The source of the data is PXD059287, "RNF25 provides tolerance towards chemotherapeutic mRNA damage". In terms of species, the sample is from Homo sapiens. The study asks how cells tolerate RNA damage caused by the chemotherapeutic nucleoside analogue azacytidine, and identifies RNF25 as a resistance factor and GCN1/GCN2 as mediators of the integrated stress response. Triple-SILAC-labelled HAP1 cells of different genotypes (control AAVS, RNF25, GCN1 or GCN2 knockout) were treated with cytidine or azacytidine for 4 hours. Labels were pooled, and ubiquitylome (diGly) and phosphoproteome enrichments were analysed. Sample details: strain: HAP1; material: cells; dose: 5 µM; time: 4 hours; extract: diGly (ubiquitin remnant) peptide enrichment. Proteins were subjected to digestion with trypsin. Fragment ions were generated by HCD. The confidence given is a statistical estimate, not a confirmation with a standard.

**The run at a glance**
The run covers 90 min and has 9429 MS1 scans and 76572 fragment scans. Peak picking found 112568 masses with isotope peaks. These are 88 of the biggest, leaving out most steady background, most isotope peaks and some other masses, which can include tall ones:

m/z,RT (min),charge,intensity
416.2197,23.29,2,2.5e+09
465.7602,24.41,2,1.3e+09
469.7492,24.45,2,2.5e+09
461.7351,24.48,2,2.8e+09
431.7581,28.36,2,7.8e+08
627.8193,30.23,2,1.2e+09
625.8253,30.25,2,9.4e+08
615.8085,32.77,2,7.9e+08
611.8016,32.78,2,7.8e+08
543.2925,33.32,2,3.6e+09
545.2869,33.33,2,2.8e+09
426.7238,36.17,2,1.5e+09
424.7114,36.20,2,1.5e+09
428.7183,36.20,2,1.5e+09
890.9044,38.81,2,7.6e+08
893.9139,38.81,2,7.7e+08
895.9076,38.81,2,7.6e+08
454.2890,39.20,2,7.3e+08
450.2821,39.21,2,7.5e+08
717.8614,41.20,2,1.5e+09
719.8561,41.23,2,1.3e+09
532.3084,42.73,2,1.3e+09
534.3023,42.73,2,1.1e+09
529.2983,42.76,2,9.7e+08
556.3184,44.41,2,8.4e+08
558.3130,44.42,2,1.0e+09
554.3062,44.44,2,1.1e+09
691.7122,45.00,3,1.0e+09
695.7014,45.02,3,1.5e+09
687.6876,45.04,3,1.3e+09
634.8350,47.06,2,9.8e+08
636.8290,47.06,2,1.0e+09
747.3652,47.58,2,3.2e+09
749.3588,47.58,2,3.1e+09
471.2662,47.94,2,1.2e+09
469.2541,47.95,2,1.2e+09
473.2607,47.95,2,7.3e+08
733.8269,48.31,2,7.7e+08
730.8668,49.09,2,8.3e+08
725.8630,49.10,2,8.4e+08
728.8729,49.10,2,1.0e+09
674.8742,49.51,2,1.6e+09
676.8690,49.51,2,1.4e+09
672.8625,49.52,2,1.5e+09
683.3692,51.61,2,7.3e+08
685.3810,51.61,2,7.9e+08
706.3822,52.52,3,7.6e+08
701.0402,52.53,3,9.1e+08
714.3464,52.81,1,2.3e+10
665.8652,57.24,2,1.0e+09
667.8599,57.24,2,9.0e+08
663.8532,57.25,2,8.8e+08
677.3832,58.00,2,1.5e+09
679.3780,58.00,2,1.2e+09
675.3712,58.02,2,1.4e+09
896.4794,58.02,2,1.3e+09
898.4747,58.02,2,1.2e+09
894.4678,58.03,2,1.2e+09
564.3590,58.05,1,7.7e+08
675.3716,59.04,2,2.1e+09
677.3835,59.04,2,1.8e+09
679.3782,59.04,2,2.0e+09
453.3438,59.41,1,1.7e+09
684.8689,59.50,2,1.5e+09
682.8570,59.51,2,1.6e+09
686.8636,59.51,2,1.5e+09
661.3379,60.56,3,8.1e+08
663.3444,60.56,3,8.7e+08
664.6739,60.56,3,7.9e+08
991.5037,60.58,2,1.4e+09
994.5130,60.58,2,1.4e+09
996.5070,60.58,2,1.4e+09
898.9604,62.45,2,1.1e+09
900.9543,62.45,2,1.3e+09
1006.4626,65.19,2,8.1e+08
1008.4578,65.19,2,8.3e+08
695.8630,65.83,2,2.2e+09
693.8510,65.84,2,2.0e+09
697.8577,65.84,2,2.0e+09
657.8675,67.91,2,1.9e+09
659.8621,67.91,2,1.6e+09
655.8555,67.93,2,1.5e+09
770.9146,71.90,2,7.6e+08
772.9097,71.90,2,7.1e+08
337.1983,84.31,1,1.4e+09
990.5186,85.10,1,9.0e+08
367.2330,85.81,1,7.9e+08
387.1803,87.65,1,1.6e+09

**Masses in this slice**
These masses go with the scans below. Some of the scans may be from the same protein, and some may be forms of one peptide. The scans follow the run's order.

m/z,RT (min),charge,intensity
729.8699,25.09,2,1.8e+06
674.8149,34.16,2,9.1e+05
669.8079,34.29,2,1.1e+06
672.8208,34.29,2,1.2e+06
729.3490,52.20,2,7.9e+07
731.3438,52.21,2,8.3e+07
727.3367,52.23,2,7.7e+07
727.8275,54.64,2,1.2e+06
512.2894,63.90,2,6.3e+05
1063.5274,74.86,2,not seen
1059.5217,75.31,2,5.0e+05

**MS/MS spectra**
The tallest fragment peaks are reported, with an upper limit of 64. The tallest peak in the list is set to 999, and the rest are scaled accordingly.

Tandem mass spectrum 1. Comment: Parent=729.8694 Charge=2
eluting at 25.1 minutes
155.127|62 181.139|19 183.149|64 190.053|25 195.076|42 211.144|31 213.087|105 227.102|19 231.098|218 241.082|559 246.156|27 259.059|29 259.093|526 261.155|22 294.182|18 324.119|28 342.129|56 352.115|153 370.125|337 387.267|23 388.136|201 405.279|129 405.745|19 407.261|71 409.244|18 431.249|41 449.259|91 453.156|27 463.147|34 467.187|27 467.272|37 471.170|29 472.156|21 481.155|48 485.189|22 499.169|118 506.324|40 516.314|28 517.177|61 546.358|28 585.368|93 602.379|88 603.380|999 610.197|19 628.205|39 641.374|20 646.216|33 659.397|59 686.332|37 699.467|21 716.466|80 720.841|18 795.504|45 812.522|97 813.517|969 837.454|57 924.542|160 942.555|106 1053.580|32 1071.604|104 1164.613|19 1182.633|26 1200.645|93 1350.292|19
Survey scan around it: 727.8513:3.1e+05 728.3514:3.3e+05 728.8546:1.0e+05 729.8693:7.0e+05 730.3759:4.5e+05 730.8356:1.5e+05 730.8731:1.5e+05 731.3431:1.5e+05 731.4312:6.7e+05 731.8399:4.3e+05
Best match: EEEEEKLPLTK[+114.0429] (prob. 0.60)
From: GA-binding protein subunit beta-2 (GABPB2, Q8TAK5), if the peptide is right
Annotated peaks: 261.16 (y1); 813.52 (y6); 407.26 (y6^2); 942.56 (y7); 1071.60 (y8); 1200.65 (y9); 259.09 (b2); 388.14 (b3); 517.18 (b4); 646.22 (b5); 795.50 (y6-H2O); 924.54 (y7-H2O); 1053.58 (y8-H2O); 1182.63 (y9-H2O); 241.08 (b2-H2O); 370.13 (b3-H2O); 499.17 (b4-H2O); 628.21 (b5-H2O); 231.10 (a2); 183.15 (int(LP-CO)); 211.14 (int(LP))

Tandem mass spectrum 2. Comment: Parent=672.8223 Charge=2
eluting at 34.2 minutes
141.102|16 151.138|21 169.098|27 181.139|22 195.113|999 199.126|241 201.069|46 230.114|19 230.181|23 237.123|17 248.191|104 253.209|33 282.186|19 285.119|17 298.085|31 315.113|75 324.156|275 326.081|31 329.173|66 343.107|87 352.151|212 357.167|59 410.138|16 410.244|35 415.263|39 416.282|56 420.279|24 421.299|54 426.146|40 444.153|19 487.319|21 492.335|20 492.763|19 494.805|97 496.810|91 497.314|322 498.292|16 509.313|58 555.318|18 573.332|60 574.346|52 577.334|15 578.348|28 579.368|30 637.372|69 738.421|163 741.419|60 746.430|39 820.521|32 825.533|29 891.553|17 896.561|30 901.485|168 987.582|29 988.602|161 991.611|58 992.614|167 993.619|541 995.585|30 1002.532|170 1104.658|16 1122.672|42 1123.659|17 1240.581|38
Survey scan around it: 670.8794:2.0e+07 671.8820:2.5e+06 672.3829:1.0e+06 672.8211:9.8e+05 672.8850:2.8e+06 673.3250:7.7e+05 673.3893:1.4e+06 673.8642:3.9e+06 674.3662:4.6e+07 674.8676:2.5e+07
Best match: NC[+125.0477]TYTQVQTR[+6.0201] (prob. 0.90)
From: Transcription elongation factor A protein 1 (TCEA1, P23193) (or a close relative)
Annotated peaks: 181.14 (y1); 282.19 (y2); 410.24 (y3); 509.31 (y4); 637.37 (y5); 738.42 (y6); 901.49 (y7); 1002.53 (y8); 343.11 (b2); 444.15 (b3); 492.76 (y8-H2O^2); 326.08 (b2-NH3); 426.15 (b3-H2O); 315.11 (a2)

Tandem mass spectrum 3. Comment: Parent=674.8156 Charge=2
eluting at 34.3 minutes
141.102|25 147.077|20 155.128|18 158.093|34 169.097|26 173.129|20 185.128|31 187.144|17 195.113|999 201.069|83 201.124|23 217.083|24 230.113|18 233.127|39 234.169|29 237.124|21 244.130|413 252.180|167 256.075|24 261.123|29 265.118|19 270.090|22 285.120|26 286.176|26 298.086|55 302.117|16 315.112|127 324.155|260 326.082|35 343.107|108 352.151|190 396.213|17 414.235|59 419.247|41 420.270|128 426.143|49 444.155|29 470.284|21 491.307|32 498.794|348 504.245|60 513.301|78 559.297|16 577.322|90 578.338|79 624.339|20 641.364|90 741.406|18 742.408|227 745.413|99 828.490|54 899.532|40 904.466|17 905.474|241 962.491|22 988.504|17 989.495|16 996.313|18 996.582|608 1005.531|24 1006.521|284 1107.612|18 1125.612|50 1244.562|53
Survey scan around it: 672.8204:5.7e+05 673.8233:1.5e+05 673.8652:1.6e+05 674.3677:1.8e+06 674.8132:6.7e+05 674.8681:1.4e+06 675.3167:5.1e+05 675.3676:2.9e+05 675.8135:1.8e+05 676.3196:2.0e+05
Relative to scan 2, the neutral mass is about 3.99 Da heavier. Shared peaks include scan 2's b2 and b3. Shifted by that mass: scan 2's y1 to 185.13, y2 to 286.18, y3 to 414.24, y4 to 513.30, y5 to 641.36.
Best match: NC[+125.0477]TYTQVQTR[+10.0083] (prob. 0.90)
From: Transcription elongation factor A protein 1 (TCEA1, P23193) (or a close relative)
Annotated peaks: 185.13 (y1); 286.18 (y2); 414.24 (y3); 513.30 (y4); 641.36 (y5); 742.41 (y6); 905.47 (y7); 1006.52 (y8); 343.11 (b2); 444.16 (b3); 624.34 (y5-NH3); 988.50 (y8-H2O); 989.50 (y8-NH3); 326.08 (b2-NH3); 426.14 (b3-H2O); 315.11 (a2)

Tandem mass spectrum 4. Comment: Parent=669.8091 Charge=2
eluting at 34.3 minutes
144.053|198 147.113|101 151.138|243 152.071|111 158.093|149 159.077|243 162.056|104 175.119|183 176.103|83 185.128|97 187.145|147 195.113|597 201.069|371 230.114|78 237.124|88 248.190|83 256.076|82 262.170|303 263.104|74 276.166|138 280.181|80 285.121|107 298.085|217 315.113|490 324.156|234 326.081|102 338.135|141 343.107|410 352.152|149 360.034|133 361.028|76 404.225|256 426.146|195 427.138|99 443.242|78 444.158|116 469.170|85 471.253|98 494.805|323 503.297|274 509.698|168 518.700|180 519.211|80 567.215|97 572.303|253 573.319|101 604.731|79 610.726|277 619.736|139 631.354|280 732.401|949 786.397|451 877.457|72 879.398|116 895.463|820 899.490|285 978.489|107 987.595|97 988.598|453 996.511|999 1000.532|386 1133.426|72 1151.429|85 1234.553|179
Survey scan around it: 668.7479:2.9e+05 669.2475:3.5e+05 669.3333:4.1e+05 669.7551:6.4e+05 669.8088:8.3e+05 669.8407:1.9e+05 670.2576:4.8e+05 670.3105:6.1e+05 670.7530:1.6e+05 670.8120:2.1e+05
Compared with scan 2, the neutral mass is about 6.03 Da lighter. Shared peaks include scan 2's b2 and b3. Shifted by that mass: scan 2's y2 to 276.17, y3 to 404.23, y4 to 503.30, y5 to 631.35, y6 to 732.40.
Best match: NC[+125.0477]TYTQVQTR (prob. 0.90)
From: Transcription elongation factor A protein 1 (TCEA1, P23193) (or a close relative)
Annotated peaks: 175.12 (y1); 276.17 (y2); 404.23 (y3); 503.30 (y4); 631.35 (y5); 732.40 (y6); 895.46 (y7); 996.51 (y8); 343.11 (b2); 444.16 (b3); 158.09 (y1-NH3); 877.46 (y7-H2O); 326.08 (b2-NH3); 426.15 (b3-H2O); 315.11 (a2)

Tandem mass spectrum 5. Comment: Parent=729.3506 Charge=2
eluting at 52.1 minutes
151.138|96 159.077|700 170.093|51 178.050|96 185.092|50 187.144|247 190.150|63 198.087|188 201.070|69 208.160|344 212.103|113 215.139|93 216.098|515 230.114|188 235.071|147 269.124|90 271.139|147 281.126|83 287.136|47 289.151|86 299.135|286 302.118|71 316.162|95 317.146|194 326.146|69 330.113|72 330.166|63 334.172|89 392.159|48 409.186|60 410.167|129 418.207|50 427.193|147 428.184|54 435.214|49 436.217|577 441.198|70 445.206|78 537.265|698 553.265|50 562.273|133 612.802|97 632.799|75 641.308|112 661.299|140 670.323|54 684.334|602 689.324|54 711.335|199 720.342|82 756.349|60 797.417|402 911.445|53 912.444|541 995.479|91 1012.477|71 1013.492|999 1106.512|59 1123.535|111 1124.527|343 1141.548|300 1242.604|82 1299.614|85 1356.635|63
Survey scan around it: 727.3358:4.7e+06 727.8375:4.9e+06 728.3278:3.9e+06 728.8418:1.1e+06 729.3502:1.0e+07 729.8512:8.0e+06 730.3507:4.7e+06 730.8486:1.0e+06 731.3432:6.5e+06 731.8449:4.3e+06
Best match: TGGTQTDLFTC[+125.0477]GK[+4.0251] (prob. 0.90)
From: Transcription elongation factor A protein 1 (TCEA1, P23193) (or a close relative)
Annotated peaks: 151.14 (y1); 208.16 (y2); 436.22 (y3); 537.27 (y4); 684.33 (y5); 797.42 (y6); 912.44 (y7); 1013.49 (y8); 1141.55 (y9); 1242.60 (y10); 1299.61 (y11); 1356.64 (y12); 159.08 (b2); 216.10 (b3); 317.15 (b4); 445.21 (b5); 190.15 (y2-H2O); 418.21 (y3-H2O); 995.48 (y8-H2O); 1123.54 (y9-H2O); 1124.53 (y9-NH3); 562.27 (y9-H2O^2); 612.80 (y10-H2O^2); 641.31 (y11-H2O^2); 198.09 (b3-H2O); 299.14 (b4-H2O); 427.19 (b5-H2O); 756.35 (b8-H2O); 289.15 (a4); 720.34 (precursor-H2O^2); 212.10 (int(TQ-H2O)); 230.11 (int(TQ)); 269.12 (int(GTQ-H2O)); 287.14 (int(GTQ)); 302.12 (int(TC[+125.0477]-CO)); 330.11 (int(TC[+125.0477])); 330.17 (int(TDL))

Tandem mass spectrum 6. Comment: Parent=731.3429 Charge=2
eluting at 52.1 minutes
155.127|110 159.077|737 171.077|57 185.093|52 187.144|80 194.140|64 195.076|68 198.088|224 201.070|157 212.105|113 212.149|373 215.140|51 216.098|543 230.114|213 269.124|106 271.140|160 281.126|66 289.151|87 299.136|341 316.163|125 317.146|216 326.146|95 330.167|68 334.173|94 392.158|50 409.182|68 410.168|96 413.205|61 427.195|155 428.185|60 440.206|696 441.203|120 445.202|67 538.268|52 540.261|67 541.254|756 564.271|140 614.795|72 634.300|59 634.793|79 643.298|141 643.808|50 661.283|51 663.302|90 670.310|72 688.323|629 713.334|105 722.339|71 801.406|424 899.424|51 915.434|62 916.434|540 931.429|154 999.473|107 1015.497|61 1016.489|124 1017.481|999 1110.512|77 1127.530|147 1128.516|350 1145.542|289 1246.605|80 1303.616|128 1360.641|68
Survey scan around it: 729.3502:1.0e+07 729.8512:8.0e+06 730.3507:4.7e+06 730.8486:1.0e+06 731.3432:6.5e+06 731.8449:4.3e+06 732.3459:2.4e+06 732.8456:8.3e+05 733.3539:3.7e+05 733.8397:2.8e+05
Against scan 5, this peptide measures about 3.98 Da heavier. The peaks in common include scan 5's b2, b3, b4 and b5. Shifted by that mass: scan 5's y1 to 155.13, y2 to 212.15, y3 to 440.21, y4 to 541.25, y5 to 688.32.
Best match: TGGTQTDLFTC[+125.0477]GK[+8.0142] (prob. 0.90)
From: Transcription elongation factor A protein 1 (TCEA1, P23193) (or a close relative)
Annotated peaks: 155.13 (y1); 212.15 (y2); 440.21 (y3); 541.25 (y4); 688.32 (y5); 801.41 (y6); 916.43 (y7); 1017.48 (y8); 1145.54 (y9); 1303.62 (y11); 1360.64 (y12); 159.08 (b2); 216.10 (b3); 317.15 (b4); 445.20 (b5); 661.28 (b7); 194.14 (y2-H2O); 670.31 (y5-H2O); 999.47 (y8-H2O); 1127.53 (y9-H2O); 1128.52 (y9-NH3); 564.27 (y9-H2O^2); 614.80 (y10-H2O^2); 643.30 (y11-H2O^2); 198.09 (b3-H2O); 299.14 (b4-H2O); 427.20 (b5-H2O); 289.15 (a4); 722.34 (precursor-H2O^2); 212.11 (int(TQ-H2O)); 230.11 (int(TQ)); 330.17 (int(TDL))

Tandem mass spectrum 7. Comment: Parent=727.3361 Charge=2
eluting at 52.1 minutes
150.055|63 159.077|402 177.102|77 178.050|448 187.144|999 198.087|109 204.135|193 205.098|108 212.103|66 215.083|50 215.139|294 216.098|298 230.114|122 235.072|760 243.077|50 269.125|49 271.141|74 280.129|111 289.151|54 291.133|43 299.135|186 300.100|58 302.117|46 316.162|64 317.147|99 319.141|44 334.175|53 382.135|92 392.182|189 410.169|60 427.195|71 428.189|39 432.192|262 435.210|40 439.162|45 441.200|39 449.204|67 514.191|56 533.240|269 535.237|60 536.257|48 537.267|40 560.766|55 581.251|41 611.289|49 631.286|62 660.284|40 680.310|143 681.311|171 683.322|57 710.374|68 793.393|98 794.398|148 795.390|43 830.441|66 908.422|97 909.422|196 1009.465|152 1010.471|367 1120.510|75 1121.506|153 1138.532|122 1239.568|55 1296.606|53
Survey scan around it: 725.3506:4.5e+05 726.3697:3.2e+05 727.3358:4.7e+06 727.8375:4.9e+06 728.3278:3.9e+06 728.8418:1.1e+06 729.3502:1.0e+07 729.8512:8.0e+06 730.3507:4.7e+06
Relative to scan 5, the neutral mass is about 4.03 Da lighter. Shared peaks include scan 5's b2, b3 and b4. Shifted by that mass: that scan's y2 to 204.14, y3 to 432.19, y4 to 533.24, y5 to 680.31, y6 to 793.39.
Best match: TGGTQTDLFTC[+125.0477]GK (prob. 0.90)
From: Transcription elongation factor A protein 1 (TCEA1, P23193) (or a close relative)
Annotated peaks: 204.14 (y2); 432.19 (y3); 533.24 (y4); 680.31 (y5); 793.39 (y6); 908.42 (y7); 1009.47 (y8); 159.08 (b2); 216.10 (b3); 317.15 (b4); 1120.51 (y9-NH3); 198.09 (b3-H2O); 299.14 (b4-H2O); 427.20 (b5-H2O); 289.15 (a4)

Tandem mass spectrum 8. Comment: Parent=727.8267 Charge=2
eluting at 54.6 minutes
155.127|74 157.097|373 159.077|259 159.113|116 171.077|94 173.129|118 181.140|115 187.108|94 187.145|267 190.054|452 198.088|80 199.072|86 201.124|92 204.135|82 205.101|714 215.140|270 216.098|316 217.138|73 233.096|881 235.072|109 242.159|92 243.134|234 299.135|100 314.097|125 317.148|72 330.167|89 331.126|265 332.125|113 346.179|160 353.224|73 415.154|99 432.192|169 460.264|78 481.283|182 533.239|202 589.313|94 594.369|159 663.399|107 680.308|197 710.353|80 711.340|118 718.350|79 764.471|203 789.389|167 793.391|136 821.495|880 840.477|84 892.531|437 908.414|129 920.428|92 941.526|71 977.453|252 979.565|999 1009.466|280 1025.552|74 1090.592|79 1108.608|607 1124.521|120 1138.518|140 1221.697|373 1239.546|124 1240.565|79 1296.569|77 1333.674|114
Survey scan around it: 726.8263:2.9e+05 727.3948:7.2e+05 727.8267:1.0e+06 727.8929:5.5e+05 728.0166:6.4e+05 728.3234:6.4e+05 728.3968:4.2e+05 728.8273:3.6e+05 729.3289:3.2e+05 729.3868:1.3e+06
Against scan 7, this peptide measures about 0.98 Da heavier. The peaks in common include that scan's b4, y2, y3, y4, y5, y6, y7 and y8.
Best match: TGGTQ[+0.9840]TDLFTC[+125.0477]GK (prob. 0.90)
From: Transcription elongation factor A protein 1 (TCEA1, P23193) (or a close relative)
Annotated peaks: 204.14 (y2); 432.19 (y3); 533.24 (y4); 680.31 (y5); 793.39 (y6); 908.41 (y7); 1009.47 (y8); 1138.52 (y9); 1239.55 (y10); 1296.57 (y11); 159.08 (b2); 216.10 (b3); 317.15 (b4); 187.11 (y2-NH3); 198.09 (b3-H2O); 299.14 (b4-H2O)

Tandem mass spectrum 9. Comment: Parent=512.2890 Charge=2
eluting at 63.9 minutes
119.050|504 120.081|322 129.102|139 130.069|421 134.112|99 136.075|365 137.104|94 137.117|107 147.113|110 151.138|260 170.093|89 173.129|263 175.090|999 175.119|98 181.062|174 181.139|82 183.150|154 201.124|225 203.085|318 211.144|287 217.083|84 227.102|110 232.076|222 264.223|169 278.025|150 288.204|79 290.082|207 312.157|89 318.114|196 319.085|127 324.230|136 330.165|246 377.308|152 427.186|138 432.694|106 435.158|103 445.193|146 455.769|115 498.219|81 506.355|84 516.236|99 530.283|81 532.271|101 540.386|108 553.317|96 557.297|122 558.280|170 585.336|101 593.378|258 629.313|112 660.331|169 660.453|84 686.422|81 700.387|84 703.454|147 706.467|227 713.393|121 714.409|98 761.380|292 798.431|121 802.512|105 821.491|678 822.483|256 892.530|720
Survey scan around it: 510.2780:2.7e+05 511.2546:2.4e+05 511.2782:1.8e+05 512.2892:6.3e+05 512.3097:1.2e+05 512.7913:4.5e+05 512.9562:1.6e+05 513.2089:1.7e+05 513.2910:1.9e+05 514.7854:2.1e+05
Best match: MADLSELLK[+4.0251] (prob. 0.99)
From: Heme oxygenase 2 (HMOX2, P30519)
Annotated peaks: 151.14 (y1); 264.22 (y2); 377.31 (y3); 506.36 (y4); 593.38 (y5); 706.47 (y6); 821.49 (y7); 892.53 (y8); 203.09 (b2); 318.11 (b3); 134.11 (y1-NH3); 175.09 (a2); 312.16 (int(LSE-H2O)); 330.17 (int(LSE)); 445.19 (int(DLSE))

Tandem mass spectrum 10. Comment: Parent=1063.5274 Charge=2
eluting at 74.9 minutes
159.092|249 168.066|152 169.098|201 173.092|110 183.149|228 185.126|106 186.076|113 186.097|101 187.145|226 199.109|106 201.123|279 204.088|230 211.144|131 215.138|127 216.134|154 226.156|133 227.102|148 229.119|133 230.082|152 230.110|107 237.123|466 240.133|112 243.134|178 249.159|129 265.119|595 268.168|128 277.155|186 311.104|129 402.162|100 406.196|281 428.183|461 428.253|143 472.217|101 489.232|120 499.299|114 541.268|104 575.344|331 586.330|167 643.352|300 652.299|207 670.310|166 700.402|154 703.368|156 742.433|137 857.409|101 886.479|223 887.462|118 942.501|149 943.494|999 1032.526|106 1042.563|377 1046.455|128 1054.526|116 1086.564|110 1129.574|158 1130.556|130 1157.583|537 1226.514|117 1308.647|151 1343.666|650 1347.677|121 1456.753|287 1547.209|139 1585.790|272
Best match: TYYIELWDVGGSVGSASSVK[+8.0142] (prob. 0.99)
From: Rab-like protein 3 (RABL3, Q5HYI8)
Annotated peaks: 428.25 (y4); 499.30 (y5); 586.33 (y6); 643.35 (y7); 742.43 (y8); 886.48 (y10); 943.49 (y11); 1042.56 (y12); 1157.58 (y13); 1343.67 (y14); 1456.75 (y15); 1585.79 (y16); 265.12 (b2); 428.18 (b3); 541.27 (b4); 670.31 (b5); 652.30 (b5-H2O); 237.12 (a2); 1054.53 (precursor-H2O^2); 215.14 (int(IE-CO)); 243.13 (int(IE)); 249.16 (int(YI-CO)); 277.16 (int(YI)); 406.20 (int(YIE)); 159.09 (immonium W)

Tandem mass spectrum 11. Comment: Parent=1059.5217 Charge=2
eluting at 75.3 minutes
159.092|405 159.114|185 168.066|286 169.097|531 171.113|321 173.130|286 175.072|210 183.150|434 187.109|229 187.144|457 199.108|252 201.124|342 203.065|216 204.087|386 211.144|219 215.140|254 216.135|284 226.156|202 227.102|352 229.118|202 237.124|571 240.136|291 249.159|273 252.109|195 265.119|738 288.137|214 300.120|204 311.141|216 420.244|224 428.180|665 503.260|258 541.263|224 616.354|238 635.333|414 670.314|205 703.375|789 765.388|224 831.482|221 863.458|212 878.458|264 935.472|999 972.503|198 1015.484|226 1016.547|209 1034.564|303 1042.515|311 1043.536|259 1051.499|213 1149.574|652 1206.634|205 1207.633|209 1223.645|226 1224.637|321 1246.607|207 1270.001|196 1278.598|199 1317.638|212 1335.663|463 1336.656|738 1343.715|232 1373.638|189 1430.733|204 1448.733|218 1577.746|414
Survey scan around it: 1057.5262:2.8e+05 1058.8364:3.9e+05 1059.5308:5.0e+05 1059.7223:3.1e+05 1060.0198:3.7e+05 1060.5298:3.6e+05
Compared with scan 10, this peptide measures about 8.01 Da lighter. The peaks in common include scan 10's b2, b3, b4 and b5. Moved by the same mass: scan 10's y4 to 420.24, y7 to 635.33, y10 to 878.46, y11 to 935.47, y12 to 1034.56.
Best match: TYYIELWDVGGSVGSASSVK (prob. 0.99)
From: Rab-like protein 3 (RABL3, Q5HYI8)
Annotated peaks: 420.24 (y4); 635.33 (y7); 878.46 (y10); 935.47 (y11); 1034.56 (y12); 1149.57 (y13); 1335.66 (y14); 1448.73 (y15); 265.12 (b2); 428.18 (b3); 541.26 (b4); 670.31 (b5); 1016.55 (y12-H2O); 1317.64 (y14-H2O); 1430.73 (y15-H2O); 765.39 (b6-H2O); 237.12 (a2); 159.09 (immonium W); 1336.66 (y14 M+1)

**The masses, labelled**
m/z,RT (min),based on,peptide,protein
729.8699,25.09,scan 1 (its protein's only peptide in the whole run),EEEEEKLPLTK[+114.0429] (uncertain),"GABPB2, if the peptide is right (rests on one peptide)"
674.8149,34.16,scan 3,NC[+125.0477]TYTQVQTR[+10.0083],TCEA1 (or a close relative)
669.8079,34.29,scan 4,NC[+125.0477]TYTQVQTR,TCEA1 (or a close relative)
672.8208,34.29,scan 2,NC[+125.0477]TYTQVQTR[+6.0201],TCEA1 (or a close relative)
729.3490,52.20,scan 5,TGGTQTDLFTC[+125.0477]GK[+4.0251],TCEA1 (or a close relative)
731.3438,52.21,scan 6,TGGTQTDLFTC[+125.0477]GK[+8.0142],TCEA1 (or a close relative)
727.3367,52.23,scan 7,TGGTQTDLFTC[+125.0477]GK,TCEA1 (or a close relative)
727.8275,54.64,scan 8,TGGTQ[+0.9840]TDLFTC[+125.0477]GK,TCEA1 (or a close relative)
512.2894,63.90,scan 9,MADLSELLK[+4.0251],HMOX2
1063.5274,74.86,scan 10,TYYIELWDVGGSVGSASSVK[+8.0142],RABL3
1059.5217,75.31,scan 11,TYYIELWDVGGSVGSASSVK,RABL3

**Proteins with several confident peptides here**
- Scans 2, 3, 4, 5, 6, 7 and 8: 2 peptides of Transcription elongation factor A protein 1 (TCEA1, P23193). These scans cover residues 253-265 and 270-279 of its 301 residues. Each could also come from a close relative.